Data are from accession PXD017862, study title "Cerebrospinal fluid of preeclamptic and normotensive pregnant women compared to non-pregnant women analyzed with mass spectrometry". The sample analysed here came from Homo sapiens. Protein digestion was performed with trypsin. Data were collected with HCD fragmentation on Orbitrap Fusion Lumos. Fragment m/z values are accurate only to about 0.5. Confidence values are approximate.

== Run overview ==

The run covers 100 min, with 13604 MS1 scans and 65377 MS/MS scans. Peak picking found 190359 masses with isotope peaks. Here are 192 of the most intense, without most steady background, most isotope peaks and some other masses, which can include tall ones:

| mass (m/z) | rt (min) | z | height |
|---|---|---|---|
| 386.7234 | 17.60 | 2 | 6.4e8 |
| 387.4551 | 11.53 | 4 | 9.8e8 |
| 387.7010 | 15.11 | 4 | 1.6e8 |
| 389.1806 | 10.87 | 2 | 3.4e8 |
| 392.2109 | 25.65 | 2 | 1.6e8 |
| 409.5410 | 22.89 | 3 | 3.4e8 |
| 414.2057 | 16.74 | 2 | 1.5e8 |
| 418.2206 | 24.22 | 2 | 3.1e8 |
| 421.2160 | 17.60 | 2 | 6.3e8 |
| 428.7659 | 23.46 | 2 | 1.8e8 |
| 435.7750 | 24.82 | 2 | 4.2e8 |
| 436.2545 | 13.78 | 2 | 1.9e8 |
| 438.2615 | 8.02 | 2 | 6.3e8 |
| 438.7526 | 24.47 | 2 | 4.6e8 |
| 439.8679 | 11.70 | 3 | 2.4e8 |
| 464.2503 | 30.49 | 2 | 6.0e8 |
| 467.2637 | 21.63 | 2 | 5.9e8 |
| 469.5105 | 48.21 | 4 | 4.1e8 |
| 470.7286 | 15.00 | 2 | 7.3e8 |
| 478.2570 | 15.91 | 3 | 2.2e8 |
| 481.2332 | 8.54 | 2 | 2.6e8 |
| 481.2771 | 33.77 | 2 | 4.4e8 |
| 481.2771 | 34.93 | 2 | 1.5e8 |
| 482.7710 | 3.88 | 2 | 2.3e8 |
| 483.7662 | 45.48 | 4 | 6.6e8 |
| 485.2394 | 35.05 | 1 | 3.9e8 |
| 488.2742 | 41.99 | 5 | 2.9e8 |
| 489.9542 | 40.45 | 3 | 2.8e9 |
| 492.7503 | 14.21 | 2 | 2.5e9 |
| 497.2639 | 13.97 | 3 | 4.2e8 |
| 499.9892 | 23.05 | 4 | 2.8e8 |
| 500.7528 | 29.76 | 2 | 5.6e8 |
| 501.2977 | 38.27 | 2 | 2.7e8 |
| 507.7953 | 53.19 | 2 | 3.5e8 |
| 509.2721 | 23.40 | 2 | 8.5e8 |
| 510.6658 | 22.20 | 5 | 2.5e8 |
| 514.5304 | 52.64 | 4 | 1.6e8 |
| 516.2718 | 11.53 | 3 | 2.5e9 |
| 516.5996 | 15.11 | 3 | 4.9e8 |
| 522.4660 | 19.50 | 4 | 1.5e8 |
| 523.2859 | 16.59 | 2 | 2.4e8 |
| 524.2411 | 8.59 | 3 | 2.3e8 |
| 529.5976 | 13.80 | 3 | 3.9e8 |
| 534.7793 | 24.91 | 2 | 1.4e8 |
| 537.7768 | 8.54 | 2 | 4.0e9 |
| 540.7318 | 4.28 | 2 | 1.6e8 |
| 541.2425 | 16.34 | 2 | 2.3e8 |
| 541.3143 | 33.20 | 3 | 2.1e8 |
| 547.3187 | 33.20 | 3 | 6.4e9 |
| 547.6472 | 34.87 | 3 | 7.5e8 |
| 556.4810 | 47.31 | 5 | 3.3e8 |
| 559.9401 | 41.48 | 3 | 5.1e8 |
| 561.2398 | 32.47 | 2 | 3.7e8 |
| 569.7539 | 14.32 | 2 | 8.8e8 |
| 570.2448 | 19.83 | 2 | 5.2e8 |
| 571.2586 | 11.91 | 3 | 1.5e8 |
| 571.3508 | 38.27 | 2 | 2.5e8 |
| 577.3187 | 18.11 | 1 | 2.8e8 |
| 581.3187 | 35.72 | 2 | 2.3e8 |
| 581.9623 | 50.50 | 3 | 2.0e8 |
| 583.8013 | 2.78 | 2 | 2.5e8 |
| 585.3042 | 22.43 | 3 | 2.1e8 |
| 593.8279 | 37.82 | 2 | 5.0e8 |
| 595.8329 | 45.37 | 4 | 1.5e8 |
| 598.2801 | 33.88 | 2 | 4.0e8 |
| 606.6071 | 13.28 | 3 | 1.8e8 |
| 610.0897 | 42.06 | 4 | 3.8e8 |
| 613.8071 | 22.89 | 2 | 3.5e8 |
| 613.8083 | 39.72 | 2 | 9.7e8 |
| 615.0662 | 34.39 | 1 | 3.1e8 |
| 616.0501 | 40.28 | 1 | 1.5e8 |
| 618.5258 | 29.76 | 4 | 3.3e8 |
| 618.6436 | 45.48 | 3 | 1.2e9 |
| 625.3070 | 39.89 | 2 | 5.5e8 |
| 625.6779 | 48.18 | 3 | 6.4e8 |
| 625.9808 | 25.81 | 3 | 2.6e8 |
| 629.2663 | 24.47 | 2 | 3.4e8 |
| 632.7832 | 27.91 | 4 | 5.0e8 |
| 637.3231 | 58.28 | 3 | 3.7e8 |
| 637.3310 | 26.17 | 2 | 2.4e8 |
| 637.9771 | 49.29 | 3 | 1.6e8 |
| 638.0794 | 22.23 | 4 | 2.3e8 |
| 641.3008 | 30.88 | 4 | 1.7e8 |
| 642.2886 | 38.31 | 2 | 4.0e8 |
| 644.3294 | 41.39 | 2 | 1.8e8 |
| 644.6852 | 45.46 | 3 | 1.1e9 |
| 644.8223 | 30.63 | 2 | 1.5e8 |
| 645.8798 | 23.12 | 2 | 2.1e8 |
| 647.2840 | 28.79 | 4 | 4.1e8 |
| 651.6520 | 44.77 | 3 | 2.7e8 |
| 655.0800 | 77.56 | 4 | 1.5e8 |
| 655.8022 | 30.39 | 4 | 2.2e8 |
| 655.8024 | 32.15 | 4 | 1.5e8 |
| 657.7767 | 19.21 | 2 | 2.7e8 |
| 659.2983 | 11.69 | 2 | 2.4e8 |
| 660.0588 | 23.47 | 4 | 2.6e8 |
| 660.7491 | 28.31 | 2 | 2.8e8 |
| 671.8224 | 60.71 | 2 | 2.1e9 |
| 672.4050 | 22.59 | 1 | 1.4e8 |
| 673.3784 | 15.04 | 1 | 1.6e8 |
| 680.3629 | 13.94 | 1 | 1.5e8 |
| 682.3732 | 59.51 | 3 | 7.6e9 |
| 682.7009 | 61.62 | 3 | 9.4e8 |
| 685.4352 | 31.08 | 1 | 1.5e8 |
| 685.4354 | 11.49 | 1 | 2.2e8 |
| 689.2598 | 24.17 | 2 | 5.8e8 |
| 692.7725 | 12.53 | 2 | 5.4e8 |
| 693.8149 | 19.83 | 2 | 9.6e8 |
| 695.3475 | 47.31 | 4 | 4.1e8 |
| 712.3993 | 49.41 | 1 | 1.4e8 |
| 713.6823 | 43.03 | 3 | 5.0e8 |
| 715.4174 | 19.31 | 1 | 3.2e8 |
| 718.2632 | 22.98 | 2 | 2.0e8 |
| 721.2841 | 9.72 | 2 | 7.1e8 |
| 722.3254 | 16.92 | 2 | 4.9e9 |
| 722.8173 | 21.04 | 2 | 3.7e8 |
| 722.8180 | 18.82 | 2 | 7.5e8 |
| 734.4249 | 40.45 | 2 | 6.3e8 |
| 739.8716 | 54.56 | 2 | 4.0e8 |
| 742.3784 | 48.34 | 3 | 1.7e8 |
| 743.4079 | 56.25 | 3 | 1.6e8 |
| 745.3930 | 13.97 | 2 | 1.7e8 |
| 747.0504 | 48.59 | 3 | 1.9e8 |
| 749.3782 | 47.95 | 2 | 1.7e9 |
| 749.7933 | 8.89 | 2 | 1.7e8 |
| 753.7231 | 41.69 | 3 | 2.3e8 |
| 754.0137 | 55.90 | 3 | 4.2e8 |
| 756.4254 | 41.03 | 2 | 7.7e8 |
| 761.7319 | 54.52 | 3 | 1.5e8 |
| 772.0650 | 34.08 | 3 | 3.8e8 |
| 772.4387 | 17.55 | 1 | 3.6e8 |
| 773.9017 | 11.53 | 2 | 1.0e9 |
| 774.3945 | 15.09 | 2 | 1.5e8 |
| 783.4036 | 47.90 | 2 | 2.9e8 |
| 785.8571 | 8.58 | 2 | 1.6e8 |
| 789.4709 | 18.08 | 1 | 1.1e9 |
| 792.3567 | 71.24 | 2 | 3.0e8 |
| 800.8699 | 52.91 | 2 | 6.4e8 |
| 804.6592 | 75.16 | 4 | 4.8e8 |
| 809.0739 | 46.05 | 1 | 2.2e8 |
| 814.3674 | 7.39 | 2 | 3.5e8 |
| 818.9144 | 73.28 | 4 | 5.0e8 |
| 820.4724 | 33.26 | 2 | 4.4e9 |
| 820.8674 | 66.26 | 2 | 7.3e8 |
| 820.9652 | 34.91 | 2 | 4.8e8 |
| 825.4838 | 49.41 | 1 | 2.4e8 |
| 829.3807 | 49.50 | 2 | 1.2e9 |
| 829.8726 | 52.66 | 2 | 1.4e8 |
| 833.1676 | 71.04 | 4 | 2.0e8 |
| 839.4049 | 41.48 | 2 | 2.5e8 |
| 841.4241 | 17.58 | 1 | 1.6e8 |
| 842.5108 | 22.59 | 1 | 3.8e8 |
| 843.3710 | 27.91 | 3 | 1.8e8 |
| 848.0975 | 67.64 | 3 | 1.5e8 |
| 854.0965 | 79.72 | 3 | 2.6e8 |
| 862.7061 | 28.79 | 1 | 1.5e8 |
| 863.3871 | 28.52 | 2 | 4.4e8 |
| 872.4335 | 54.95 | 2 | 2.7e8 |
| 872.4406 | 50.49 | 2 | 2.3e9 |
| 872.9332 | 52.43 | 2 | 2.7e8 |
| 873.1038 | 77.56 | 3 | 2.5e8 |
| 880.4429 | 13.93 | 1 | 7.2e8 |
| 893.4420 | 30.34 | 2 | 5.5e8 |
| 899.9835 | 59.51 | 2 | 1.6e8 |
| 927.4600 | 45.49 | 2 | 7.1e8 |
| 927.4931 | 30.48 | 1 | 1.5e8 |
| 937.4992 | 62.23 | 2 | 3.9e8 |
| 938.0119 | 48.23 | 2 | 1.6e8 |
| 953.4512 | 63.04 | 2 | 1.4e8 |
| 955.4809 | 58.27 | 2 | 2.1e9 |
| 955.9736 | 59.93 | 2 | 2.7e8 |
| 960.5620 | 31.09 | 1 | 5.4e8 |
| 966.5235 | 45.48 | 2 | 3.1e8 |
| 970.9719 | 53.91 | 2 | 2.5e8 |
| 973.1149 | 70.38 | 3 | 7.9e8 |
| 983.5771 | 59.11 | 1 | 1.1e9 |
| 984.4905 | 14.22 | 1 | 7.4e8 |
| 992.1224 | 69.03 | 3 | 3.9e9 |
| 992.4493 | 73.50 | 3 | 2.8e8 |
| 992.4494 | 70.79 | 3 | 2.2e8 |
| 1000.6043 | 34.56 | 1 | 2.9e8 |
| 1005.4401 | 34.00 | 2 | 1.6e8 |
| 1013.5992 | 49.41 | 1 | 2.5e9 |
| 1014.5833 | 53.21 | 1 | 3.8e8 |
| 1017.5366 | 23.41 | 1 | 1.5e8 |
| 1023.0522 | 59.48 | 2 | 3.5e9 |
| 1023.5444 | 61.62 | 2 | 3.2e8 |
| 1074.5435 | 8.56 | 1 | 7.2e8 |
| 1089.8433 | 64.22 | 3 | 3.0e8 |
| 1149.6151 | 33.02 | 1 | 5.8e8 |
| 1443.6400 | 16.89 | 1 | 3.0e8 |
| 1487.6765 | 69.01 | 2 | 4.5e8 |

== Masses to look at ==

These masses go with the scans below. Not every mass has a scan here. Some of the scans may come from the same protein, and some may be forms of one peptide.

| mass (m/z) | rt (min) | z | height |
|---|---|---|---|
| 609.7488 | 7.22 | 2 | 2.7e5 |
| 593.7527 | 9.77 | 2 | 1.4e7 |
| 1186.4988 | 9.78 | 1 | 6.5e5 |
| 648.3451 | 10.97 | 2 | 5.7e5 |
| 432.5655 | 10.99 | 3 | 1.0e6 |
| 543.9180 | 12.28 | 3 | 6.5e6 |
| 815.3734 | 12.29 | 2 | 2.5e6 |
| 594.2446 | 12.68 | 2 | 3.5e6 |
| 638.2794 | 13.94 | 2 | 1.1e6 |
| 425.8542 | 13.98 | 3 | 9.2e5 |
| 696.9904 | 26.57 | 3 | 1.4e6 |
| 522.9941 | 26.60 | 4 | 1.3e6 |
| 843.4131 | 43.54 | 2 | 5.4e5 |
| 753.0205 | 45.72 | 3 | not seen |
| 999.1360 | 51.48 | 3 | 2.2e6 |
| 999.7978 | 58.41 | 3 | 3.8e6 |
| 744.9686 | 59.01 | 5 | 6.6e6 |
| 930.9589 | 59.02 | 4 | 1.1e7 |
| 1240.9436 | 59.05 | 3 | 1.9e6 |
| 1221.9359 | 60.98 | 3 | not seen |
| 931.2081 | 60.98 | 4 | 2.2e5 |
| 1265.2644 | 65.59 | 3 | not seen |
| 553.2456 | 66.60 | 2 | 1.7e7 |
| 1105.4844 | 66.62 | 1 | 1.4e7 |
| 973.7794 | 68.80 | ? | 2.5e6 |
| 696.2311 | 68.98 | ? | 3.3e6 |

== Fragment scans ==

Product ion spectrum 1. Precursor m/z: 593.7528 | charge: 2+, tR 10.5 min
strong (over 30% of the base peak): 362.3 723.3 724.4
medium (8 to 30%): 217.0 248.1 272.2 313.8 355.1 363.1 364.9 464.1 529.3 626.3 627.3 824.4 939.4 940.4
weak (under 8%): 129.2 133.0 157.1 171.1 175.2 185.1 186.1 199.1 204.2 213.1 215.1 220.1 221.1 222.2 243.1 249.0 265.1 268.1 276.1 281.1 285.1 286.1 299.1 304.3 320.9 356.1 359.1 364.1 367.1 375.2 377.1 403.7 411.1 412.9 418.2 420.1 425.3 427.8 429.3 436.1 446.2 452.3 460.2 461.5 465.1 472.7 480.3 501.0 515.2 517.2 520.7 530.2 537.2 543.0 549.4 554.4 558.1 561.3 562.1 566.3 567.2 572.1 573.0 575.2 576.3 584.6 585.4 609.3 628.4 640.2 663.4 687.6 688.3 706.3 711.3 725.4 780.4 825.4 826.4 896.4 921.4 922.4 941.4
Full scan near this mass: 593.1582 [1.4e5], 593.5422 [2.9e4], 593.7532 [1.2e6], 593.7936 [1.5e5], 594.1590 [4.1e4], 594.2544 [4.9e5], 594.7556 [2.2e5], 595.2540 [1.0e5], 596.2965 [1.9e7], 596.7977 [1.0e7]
Fragment ions:
175.2	y1 +R
272.2	y2 +P
529.3	y4 +PC(cam)
626.3	y5 +P
313.8	y5 2+
723.3	y6 +P
362.3	y6 2+
824.4	y7 +T
939.4	y8 +D
248.1	b2 +SC(cam)
363.1	b3 +D
464.1	b4 +T
561.3	b5 +P
157.1	y1-H2O
706.3	y6-NH3
921.4	y8-H2O
446.2	b4-H2O
640.2	b6-H2O
220.1	a2
364.1	b3 iso1
465.1	b4 iso1
530.2	y4 iso1
627.3	y5 iso1
724.4	y6 iso1
825.4	y7 iso1
940.4	y8 iso1
Candidates, best first:
1. SC(cam)DTPPPC(cam)PR	0.99

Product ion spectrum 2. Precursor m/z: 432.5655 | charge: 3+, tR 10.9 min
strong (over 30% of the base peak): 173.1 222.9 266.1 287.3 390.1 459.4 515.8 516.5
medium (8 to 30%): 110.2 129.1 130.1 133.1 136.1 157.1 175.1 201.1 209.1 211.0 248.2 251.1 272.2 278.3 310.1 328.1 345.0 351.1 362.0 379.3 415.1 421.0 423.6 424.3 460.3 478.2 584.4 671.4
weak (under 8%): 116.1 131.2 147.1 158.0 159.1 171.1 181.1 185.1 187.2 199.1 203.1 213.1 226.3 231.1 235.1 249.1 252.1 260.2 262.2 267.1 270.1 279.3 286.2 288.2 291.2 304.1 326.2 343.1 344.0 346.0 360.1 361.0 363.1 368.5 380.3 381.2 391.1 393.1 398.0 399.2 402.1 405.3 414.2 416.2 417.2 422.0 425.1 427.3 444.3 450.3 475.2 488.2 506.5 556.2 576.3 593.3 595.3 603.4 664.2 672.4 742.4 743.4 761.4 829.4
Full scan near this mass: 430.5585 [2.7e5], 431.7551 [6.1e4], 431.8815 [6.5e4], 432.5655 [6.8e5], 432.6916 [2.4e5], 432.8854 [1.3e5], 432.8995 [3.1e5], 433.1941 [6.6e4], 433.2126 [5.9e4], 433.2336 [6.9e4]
Fragment ions:
175.1	y1 +R
444.3	y3 +LR
222.9	y3 2+
287.3	y4 2+ +E
345.0	y5 2+ +D
423.6	y7 2+ +SA
459.4	y8 2+ +A
515.8	y9 2+ +L
584.4	y10 2+ +H
390.1	y10 3+
129.1	b2 +GA
266.1	b3 +H
379.3	b4 +L
157.1	y1-H2O
671.4	y5-NH3
248.2	b3-H2O or y6-H2O 3+
110.2	imm H
672.4	y5-NH3 iso1
Candidates, best first:
1. GAHLASADELRR	0.99

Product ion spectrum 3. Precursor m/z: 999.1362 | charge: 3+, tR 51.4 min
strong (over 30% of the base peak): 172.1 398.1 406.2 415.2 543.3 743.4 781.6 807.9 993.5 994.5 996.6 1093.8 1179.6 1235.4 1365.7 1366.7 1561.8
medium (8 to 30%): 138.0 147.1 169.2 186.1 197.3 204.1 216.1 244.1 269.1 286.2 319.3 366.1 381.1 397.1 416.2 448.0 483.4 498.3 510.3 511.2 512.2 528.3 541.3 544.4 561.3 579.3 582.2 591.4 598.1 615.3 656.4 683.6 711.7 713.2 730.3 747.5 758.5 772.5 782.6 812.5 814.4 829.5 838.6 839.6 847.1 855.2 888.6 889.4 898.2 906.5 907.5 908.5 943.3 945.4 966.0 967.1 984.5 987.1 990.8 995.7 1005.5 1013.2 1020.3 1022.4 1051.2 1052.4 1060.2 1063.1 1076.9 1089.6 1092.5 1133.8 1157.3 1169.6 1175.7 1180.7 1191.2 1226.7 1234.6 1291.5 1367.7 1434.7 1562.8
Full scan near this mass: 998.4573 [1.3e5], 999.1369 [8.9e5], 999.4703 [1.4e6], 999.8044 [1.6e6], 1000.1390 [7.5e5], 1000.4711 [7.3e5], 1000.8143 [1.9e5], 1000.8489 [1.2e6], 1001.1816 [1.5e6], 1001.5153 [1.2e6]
Fragment ions:
147.1	y1 +K
319.3	y3 +TA
406.2	y4 +S
543.3	y5 +H
656.4	y6 +I
743.4	y7 +S
906.5	y8 +Y
993.5	y9 +S
1092.5	y10 +V
1179.6	y11 +S
1365.7	y13 +GE
1561.8	y15 +PV
781.6	y15 2+
888.6	y17 2+ +VD
945.4	y18 2+ +N
1060.2	y20 2+ +QT
1133.8	y21 2+ +F
1191.2	y22 2+ +D
1234.6	y23 2+ +S
172.1	b2 +NG
286.2	b3 +N
415.2	b4 +E
528.3	b5 +L
615.3	b6 +S
730.3	b7 +D
1005.5	b9 +FQ
1434.7	b13
889.4	y8-NH3
269.1	b3-NH3
397.1	b4-H2O
398.1	b4-NH3
511.2	b5-NH3
416.2	b4 iso1
544.4	y5 iso1
907.5	y8 iso1
994.5	y9 iso1
1180.7	y11 iso1
1366.7	y13 iso1
1562.8	y15 iso1
Candidates, best first:
1. NGNELSDFQTNVDPVGESVSYSIHSTAK	0.99

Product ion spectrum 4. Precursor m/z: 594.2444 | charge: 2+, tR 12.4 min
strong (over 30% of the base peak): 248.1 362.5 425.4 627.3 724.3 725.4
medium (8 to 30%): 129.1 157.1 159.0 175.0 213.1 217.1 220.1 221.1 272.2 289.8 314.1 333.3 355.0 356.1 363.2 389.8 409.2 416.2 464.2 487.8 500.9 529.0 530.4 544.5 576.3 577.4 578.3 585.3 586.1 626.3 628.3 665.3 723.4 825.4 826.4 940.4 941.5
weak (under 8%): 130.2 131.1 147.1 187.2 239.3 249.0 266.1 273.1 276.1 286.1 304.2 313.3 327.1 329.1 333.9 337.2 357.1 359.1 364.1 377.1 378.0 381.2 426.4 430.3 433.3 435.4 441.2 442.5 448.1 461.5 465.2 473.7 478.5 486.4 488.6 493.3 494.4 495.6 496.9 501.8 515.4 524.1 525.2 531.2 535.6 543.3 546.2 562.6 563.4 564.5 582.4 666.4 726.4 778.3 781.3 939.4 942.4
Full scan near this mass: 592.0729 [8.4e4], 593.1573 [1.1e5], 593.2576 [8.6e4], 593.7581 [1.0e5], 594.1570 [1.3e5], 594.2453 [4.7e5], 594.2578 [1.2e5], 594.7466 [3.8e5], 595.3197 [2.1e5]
Fragment ions: nothing assigned
Candidates, best first: not identified

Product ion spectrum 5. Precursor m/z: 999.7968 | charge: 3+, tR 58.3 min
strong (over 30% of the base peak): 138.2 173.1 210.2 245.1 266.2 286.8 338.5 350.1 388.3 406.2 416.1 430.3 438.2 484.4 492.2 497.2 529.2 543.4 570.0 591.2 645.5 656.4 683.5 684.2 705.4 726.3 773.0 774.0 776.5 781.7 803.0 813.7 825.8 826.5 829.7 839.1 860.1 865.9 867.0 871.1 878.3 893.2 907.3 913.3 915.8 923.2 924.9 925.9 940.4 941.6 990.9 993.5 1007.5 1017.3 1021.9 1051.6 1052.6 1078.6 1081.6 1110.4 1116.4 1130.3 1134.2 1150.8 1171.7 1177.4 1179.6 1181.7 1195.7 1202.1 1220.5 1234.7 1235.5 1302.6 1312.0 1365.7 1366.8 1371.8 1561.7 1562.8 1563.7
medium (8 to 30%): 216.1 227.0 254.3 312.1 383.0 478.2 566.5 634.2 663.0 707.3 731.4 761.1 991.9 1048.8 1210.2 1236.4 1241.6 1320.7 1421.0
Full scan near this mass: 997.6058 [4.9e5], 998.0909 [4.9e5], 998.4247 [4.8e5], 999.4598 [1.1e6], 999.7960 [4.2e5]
Fragment ions:
406.2	y4
543.4	y5 +H
656.4	y6 +I
993.5	y9 +SYS
1179.6	y11 +SV
1365.7	y13 +GE
781.7	y15 2+ +PV
839.1	y16 2+ +D
707.3	y20 3+
1234.7	y23 2+ +SDF
173.1	b2 +N(deam)G
416.1	b4 +NE
529.2	b5 +L
731.4	b7 +SD
878.3	b8 +F
1320.7	b12
1366.8	y13 iso1
Candidates, best first:
1. N(deam)GNELSDFQTNVDPVGESVSYSIHSTAK isolated at M+1	0.90

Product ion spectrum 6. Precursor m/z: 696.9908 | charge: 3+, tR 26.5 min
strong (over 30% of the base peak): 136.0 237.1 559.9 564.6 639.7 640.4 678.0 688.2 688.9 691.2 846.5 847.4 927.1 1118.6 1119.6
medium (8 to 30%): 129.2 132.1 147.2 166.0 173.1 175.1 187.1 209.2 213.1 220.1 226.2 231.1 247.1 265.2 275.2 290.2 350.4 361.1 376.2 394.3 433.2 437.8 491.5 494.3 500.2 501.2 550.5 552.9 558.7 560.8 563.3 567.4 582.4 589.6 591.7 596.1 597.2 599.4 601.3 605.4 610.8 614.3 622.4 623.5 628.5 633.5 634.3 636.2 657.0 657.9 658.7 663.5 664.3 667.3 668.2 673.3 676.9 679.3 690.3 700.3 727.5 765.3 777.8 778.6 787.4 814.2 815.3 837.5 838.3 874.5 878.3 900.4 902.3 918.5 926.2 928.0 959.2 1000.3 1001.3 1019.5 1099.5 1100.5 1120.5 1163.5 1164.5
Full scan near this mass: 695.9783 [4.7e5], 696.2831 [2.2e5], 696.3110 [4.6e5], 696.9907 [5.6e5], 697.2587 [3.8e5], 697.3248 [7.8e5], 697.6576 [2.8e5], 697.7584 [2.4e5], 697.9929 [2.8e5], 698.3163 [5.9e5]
Fragment ions:
175.1	y1 +R
563.3	y5
700.3	y6 +H
787.4	y7 +S
1019.5	y9 +CE
634.3	y11 2+ +FT
678.0	y12 2+ +S
727.5	y13 2+ +V
777.8	y14 2+ +T
846.5	y15 2+ +H
564.6	y15 3+
959.2	y17 2+ +PQ
639.7	y17 3+
173.1	b2 +AT
636.2	b6
691.2	precursor-H2O 3+
Candidates, best first:
1. ATPQHTVSFTCESHGFSPR	0.99

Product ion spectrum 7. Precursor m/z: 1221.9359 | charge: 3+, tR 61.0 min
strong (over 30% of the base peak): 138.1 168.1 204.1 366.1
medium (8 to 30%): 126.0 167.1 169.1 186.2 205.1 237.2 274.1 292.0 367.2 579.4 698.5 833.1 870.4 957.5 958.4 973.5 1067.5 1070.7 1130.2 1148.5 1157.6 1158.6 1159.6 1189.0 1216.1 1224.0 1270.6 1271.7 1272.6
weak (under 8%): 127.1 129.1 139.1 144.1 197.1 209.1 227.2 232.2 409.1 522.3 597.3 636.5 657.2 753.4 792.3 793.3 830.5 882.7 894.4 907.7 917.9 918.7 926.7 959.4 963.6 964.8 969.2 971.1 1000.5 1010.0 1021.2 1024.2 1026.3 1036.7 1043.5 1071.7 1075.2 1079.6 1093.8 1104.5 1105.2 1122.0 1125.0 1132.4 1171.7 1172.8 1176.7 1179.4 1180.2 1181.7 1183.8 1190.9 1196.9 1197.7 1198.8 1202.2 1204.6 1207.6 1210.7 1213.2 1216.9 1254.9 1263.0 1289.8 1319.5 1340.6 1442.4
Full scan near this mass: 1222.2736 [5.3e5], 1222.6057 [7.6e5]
Fragment ions:
232.2	y2 +GR
698.5	y6
870.4	y8 +GD
957.5	y9 +S
1070.7	y10 +L
1157.6	y11 +S
1270.6	y12 +I
1000.5	y19 2+
1171.7	y23 2+
237.2	b2 +HV
409.1	b4 +GD
522.3	b5 +L
792.3	b8 +GNV
1079.6	b11 +TAD
1207.6	b12 +K
833.1	b17 2+
1104.5	b22 2+
1148.5	b23 2+ +S
1197.7	b24 2+ +V
973.5	b20-H2O 2+
209.1	a2
579.4	b6 or y11 2+
1216.1	precursor-H2O 3+
958.4	y9 iso1
1071.7	y10 iso1
1158.6	y11 iso1
1271.7	y12 iso1
Candidates, best first:
1. HVGDLGNVTADKDGVADVSIEDSVISLSGDHCIIGR	0.99

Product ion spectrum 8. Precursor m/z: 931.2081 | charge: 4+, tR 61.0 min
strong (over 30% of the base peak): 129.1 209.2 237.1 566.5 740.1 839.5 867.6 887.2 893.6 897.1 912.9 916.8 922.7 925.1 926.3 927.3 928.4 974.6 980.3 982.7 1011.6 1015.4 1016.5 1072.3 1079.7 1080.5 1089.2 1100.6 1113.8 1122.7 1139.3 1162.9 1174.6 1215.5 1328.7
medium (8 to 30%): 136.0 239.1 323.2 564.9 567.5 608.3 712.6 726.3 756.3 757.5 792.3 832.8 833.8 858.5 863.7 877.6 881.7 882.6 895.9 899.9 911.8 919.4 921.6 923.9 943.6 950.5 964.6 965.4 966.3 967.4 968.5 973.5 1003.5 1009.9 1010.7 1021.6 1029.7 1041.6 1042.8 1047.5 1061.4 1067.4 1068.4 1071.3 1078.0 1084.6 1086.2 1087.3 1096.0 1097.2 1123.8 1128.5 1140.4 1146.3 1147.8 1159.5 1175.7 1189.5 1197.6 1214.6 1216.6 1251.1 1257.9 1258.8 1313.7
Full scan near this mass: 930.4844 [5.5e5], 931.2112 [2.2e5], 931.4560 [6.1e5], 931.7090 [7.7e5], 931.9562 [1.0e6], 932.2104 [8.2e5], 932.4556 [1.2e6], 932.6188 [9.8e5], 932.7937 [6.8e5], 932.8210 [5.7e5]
Relative to scan 7, this peptide measures about 58.02 Da heavier. Shared peaks include that scan's b2 and b8. Moved by the same mass: that scan's y6 to 756.3, y8 to 928.4, y9 to 1015.4, y10 to 1128.5, y11 to 1215.5.
Fragment ions:
756.3	y6
928.4	y8 +GD
1015.4	y9 +S
1128.5	y10 +L
564.9	y10 2+
1215.5	y11 +S
608.3	y11 2+
1328.7	y12 +I
980.3	y18 2+
1029.7	y19 2+ +V
1087.3	y20 2+ +D
1122.7	y21 2+ +A
1010.7	y29 3+
237.1	b2 +HV
792.3	b8
964.6	b10 +TA
740.1	b15 2+
882.6	b18 2+ +ADV
926.3	b19 2+ +S
982.7	b20 2+ +I
973.5	b20-H2O 2+
209.2	a2
1197.6	b24 2+ or y11-H2O
1216.6	y11 iso1
Candidates, best first:
1. HVGDLGNVTADKDGVADVSIEDSVISLSGDHC(cam)IIGR(cit)	0.75
2. something else	0.25

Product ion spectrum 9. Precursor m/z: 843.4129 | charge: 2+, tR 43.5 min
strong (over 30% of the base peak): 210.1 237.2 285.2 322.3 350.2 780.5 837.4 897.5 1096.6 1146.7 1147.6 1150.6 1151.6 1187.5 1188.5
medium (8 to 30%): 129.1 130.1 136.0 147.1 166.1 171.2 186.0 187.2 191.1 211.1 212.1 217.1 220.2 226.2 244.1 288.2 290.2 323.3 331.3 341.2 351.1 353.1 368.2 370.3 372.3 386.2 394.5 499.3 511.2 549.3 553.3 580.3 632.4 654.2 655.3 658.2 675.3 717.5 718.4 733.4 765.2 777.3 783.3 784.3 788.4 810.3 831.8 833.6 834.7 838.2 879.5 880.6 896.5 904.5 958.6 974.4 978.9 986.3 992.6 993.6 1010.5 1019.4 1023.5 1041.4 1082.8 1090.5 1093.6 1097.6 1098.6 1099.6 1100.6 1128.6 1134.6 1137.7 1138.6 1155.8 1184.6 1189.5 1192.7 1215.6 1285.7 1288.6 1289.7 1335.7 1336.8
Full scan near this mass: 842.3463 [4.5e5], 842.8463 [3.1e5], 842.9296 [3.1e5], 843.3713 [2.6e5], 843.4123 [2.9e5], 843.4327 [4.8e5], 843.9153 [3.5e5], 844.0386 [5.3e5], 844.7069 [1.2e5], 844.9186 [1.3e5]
Fragment ions:
147.1	y1 +K
675.3	y5
904.5	y8 +AGT
1019.4	y9 +D
1090.5	y10 +A
1187.5	y11 +P
1288.6	y12 +T
171.2	b2 +IG
285.2	b3 +N
499.3	b5 +IT
129.1	y1-H2O
331.3	y3-H2O
370.3	a4
136.0	imm Y
1188.5	y11 iso1
1289.7	y12 iso1
Candidates, best first:
1. IGNITPADAGTYYCVK	0.99

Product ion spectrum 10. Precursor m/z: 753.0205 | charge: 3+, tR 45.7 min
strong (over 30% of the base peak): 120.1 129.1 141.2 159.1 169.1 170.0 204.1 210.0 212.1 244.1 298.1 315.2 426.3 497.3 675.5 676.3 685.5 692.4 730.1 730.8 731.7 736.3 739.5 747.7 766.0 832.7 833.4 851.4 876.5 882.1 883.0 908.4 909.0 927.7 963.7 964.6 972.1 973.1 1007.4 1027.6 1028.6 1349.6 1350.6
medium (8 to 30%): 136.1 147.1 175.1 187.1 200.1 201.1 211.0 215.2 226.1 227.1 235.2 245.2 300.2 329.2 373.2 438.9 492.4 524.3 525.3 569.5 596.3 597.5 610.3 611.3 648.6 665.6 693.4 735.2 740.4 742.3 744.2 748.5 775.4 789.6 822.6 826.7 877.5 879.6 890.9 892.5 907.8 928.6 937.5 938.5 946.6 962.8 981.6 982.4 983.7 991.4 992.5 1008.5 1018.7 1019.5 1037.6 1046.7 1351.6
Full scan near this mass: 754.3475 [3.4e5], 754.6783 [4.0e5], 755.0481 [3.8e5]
Fragment ions:
175.1	y1 +R
426.3	y3 +HN
610.3	y5 +AL
739.5	y6 +E
876.5	y7 +H
438.9	y7 2+
1007.4	y8 +M
692.4	y12 2+
766.0	y13 2+ +F
822.6	y14 2+ +I
879.6	y15 2+ +N
908.4	y16 2+ +G
972.1	y17 2+ +Q
315.2	b2 +WQ
596.3	b5-H2O
648.6	y17 3+ or y11 2+
120.1	imm F
159.1	imm W
740.4	y6 iso1
1008.5	y8 iso1
Candidates, best first:
1. WQQGNIFSCSVMHEALHNR	0.99

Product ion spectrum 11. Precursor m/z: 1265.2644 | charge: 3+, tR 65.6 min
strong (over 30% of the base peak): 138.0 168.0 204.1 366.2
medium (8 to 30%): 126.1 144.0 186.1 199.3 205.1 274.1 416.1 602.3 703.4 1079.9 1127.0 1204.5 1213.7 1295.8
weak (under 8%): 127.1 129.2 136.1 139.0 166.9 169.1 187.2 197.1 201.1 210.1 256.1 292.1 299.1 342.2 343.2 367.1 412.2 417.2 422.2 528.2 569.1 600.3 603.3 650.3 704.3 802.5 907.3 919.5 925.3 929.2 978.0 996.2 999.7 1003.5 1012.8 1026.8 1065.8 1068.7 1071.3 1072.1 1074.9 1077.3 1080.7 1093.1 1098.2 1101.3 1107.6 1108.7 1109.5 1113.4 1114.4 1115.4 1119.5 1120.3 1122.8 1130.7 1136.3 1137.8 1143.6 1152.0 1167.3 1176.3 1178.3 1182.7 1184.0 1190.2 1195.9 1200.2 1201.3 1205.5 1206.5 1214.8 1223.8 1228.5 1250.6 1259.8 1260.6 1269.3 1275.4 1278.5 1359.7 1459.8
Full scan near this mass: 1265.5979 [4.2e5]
Fragment ions:
204.1	y2 +GK
416.1	y4 +PD
602.3	y5 +W
703.4	y6 +T
802.5	y7 +V
1204.5	y11
1079.9	y20 2+
1213.7	y23 2+ +PVA
1459.8	y27 2+
342.2	b3 +IID
600.3	b7
1295.8	b25 2+
186.1	y2-H2O
199.3	a2
1127.0	b32 3+ or y32-NH3 3+
136.1	imm Y
417.2	y4 iso1
1205.5	y11 iso1
Candidates, best first:
1. IIDGGSGYLCEMEPVAHFGLGKDEASSVEVTWPDGK	0.90

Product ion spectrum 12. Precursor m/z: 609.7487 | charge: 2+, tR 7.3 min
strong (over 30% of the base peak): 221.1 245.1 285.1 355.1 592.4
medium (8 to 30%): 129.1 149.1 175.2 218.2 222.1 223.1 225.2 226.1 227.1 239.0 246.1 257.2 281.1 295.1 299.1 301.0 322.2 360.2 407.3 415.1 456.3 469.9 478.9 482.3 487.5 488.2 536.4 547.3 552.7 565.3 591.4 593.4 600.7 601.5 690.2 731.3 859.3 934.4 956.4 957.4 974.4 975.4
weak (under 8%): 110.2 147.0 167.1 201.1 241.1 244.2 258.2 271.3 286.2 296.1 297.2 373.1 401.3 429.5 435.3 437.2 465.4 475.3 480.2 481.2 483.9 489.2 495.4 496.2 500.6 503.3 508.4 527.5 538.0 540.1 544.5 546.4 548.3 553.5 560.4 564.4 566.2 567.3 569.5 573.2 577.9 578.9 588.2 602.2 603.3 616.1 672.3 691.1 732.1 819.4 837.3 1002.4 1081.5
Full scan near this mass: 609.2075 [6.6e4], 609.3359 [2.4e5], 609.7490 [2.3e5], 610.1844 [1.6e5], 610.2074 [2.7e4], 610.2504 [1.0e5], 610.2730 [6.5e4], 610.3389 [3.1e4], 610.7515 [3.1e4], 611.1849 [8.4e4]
Fragment ions:
245.1	y2 +PE
360.2	y3 +D
488.2	y4 +K
603.3	y5 +D
934.4	y8 +SDE
1081.5	y9 +F
285.1	b2 +HF
616.1	b5 +SDE
731.3	b6 +D
859.3	b7 +K
974.4	b8 +D
536.4	b9 2+ +P
227.1	y2-H2O
956.4	b8-H2O
257.2	a2
588.2	a5
600.7	precursor-H2O 2+
489.2	y4 iso1
732.1	b6 iso1
957.4	b8-H2O iso1
975.4	b8 iso1
Candidates, best first:
1. HFSDEDKDPE	0.99

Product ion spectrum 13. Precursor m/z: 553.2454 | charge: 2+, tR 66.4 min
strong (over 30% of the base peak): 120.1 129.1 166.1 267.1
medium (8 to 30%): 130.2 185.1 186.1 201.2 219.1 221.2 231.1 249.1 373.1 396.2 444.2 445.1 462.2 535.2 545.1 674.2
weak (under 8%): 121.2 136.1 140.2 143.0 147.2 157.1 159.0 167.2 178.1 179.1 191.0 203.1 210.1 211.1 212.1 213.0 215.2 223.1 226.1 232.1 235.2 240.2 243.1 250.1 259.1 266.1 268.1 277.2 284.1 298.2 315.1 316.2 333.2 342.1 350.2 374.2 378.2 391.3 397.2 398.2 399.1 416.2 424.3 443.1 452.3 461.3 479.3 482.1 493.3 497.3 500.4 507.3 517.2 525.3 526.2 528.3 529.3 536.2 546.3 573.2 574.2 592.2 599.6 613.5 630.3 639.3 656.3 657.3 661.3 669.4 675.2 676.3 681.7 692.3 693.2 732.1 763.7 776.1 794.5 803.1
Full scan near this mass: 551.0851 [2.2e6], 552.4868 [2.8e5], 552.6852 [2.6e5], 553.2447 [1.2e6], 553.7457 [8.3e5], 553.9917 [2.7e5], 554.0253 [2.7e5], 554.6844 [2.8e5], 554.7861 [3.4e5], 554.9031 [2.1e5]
Fragment ions:
147.2	y1 +K
315.1	y3 +AP
444.2	y4 +E
243.1	b3 +GQG
661.3	b7
129.1	y1-H2O
215.2	a3
Candidates, best first:
1. GQGDSSEEAPK isolated at M+1	0.85
2. something else	0.15

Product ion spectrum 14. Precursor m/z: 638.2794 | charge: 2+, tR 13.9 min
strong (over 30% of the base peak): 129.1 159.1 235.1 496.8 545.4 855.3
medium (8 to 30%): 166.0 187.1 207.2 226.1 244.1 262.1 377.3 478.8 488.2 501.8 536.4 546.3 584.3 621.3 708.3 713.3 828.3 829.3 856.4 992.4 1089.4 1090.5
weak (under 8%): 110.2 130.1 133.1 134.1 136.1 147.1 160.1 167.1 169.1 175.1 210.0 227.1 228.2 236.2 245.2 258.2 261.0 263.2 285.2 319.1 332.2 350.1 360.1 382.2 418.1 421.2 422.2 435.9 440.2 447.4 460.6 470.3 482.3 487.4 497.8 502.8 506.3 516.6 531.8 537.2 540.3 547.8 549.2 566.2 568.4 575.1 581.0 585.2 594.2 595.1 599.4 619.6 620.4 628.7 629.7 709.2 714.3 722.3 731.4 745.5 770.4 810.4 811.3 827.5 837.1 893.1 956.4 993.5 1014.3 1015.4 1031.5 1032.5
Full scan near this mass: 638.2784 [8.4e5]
Fragment ions:
134.1	y1 +D
262.1	y2 +K
377.3	y3 +D
506.3	y4 +E
621.3	y5 +D
708.3	y6 +S
855.3	y7 +F
992.4	y8 +H
496.8	y8 2+
1089.4	y9 +P
545.4	y9 2+
187.1	b2 +SV
421.2	b4 +PH
568.4	b5 +F
770.4	b7 +SD
1014.3	b9 +ED
244.1	y2-H2O
360.1	y3-NH3
488.2	y4-H2O
536.4	y9-H2O 2+
169.1	b2-H2O
159.1	a2
540.3	a5
709.2	y6 iso1
856.4	y7 iso1
993.5	y8 iso1
1090.5	y9 iso1
Candidates, best first:
1. SVPHFSDEDKD	0.99

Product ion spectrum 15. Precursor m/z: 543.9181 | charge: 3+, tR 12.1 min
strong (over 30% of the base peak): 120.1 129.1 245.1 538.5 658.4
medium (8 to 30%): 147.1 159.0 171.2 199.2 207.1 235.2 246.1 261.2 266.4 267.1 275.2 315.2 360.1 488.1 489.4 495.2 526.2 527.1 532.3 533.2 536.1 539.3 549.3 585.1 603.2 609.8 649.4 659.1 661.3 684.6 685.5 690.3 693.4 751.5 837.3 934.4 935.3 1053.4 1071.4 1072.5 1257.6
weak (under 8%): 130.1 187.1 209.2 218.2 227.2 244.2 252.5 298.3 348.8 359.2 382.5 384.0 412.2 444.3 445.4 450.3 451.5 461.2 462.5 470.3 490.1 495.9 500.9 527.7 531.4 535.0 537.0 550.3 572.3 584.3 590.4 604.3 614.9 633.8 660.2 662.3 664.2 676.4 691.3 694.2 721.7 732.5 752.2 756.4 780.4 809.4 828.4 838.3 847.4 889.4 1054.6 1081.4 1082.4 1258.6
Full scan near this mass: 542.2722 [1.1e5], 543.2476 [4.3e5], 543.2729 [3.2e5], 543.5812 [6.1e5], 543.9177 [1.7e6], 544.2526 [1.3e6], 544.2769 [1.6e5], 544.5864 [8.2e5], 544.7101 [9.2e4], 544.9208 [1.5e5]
Compared with scan 12, this peptide measures about 411.25 Da heavier. The peaks in common include that scan's y2, y3, y4, y5, y8 and y9.
Fragment ions:
245.1	y2 +PE
360.1	y3 +D
488.1	y4 +K
603.2	y5 +D
847.4	y7 +DE
934.4	y8 +S
1081.4	y9 +F
609.8	y10 2+ +H
658.4	y11 2+ +P
751.5	y13 2+ +SV
315.2	b3 +KSV
412.2	b4 +P
549.3	b5 +H
275.2	b5 2+
348.8	b6 2+ +F
693.4	b12 2+
470.3	y4-H2O
649.4	y11-H2O 2+
199.2	b2-NH3
531.4	b5-H2O
495.2	b13 3+ or y13-H2O 3+
532.3	y9-H2O 2+ or b5-NH3
120.1	imm F
550.3	b5 iso1
604.3	y5 iso1
935.3	y8 iso1
Candidates, best first:
1. KSVPHFSDEDKDPE	0.99

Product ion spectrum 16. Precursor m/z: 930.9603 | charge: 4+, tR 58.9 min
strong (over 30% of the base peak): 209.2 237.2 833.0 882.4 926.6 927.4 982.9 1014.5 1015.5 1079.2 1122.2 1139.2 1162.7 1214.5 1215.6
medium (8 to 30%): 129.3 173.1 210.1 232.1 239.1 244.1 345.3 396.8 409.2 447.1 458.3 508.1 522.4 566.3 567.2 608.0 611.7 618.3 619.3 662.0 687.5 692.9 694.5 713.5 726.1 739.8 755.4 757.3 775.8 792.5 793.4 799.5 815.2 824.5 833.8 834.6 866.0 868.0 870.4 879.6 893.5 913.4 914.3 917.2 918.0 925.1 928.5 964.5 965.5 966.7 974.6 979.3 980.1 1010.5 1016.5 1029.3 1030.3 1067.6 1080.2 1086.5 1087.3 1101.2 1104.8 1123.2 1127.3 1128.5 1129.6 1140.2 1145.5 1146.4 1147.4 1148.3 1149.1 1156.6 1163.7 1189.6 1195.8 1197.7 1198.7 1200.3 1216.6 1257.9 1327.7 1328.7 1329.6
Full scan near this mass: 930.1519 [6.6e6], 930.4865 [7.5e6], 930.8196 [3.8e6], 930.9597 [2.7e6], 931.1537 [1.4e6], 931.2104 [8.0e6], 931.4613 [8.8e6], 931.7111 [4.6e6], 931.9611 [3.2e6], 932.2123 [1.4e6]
Against scan 7, this peptide measures about 57.03 Da heavier. Recurring here: that scan's b2, b4, b5, b8, b17 2+, b23 2+ and y2. Shifted by that mass, divided by the ion's charge: that scan's y6 to 755.4, y9 to 1014.5, y11 to 1214.5, y12 to 1327.7, y19 2+ to 1029.3.
Fragment ions:
232.1	y2 +GR
345.3	y3 +I
458.3	y4 +I
618.3	y5 +C(cam)
755.4	y6 +H
870.4	y7 +D
1014.5	y9 +SG
1214.5	y11 +SL
1327.7	y12 +I
879.6	y16 2+
1029.3	y19 2+ +VSI
1086.5	y20 2+ +D
1122.2	y21 2+ +A
1200.3	y23 2+ +GV
1257.9	y24 2+ +D
237.2	b2 +HV
409.2	b4 +GD
522.4	b5 +L
792.5	b8 +GNV
396.8	b8 2+
893.5	b9 +T
964.5	b10 +A
662.0	b13 2+ +DKD
739.8	b15 2+ +GV
833.0	b17 2+ +AD
882.4	b18 2+ +V
982.9	b20 2+ +SI
1148.3	b23 2+ +EDS
1139.2	b23-H2O 2+
209.2	a2
1162.7	y22-H2O 2+ or y34 3+
793.4	b8 iso1
965.5	b10 iso1
1015.5	y9 iso1
1215.6	y11 iso1
1328.7	y12 iso1
Candidates, best first:
1. HVGDLGNVTADKDGVADVSIEDSVISLSGDHC(cam)IIGR	0.99

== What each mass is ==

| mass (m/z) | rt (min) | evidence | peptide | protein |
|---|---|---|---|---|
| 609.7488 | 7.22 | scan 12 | HFSDEDKDPE | SCG5 |
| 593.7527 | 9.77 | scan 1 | SC(cam)DTPPPC(cam)PR | IGHG3 |
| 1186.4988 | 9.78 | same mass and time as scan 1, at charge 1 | SC(cam)DTPPPC(cam)PR | IGHG3 |
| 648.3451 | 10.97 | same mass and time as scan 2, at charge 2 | GAHLASADELRR | SUSD5 |
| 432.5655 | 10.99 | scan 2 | GAHLASADELRR | SUSD5 |
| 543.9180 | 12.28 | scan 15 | KSVPHFSDEDKDPE | SCG5 |
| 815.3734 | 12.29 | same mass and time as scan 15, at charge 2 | KSVPHFSDEDKDPE | SCG5 |
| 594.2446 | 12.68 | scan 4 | unlabelled | - |
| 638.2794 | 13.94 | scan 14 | SVPHFSDEDKD | SCG5 |
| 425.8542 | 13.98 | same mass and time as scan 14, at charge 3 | SVPHFSDEDKD | SCG5 |
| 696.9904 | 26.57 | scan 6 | ATPQHTVSFTCESHGFSPR | SIRPA (or a close relative) |
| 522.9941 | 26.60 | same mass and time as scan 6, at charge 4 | ATPQHTVSFTCESHGFSPR | SIRPA (or a close relative) |
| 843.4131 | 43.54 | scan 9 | IGNITPADAGTYYCVK | SIRPA |
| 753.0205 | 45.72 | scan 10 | WQQGNIFSCSVMHEALHNR | IGHG3 |
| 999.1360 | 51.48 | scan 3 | NGNELSDFQTNVDPVGESVSYSIHSTAK | SIRPA |
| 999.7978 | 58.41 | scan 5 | N(deam)GNELSDFQTNVDPVGESVSYSIHSTAK isolated at M+1 | SIRPA |
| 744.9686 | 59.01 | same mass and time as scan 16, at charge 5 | HVGDLGNVTADKDGVADVSIEDSVISLSGDHC(cam)IIGR | SOD1 |
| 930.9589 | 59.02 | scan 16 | HVGDLGNVTADKDGVADVSIEDSVISLSGDHC(cam)IIGR | SOD1 |
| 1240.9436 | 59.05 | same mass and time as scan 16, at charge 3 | HVGDLGNVTADKDGVADVSIEDSVISLSGDHC(cam)IIGR | SOD1 |
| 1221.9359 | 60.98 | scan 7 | HVGDLGNVTADKDGVADVSIEDSVISLSGDHCIIGR | SOD1 |
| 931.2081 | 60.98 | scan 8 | HVGDLGNVTADKDGVADVSIEDSVISLSGDHC(cam)IIGR(cit) (uncertain) | SOD1, if the peptide is right |
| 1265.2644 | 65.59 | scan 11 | IIDGGSGYLCEMEPVAHFGLGKDEASSVEVTWPDGK | CRTAC1 |
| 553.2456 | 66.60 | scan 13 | GQGDSSEEAPK isolated at M+1 | SUSD5 |
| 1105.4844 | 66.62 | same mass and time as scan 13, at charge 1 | GQGDSSEEAPK isolated at M+1 | SUSD5 |
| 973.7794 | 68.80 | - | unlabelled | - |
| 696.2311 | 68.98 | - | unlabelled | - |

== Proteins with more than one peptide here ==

- Scans 1 and 10: 2 peptides of Immunoglobulin heavy constant gamma 3 (IGHG3, P01860). These scans cover residues 119-128 and 347-365 of its 446 residues.
- Scans 2 and 13: 2 peptides of Sushi domain-containing protein 5 (SUSD5, O60279). These scans cover residues 65-76 and 236-246 of its 629 residues.
- Scans 3, 5, 6 and 9: 3 peptides of Tyrosine-protein phosphatase non-receptor type substrate 1 (SIRPA, P78324). These scans cover residues 108-123, 160-178 and 187-214 of its 504 residues. 1 of the peptides could also come from a close relative.
- Scans 12, 14 and 15: 3 peptides of Neuroendocrine protein 7B2 (SCG5, P05408). These scans cover residues 199-212 of its 212 residues.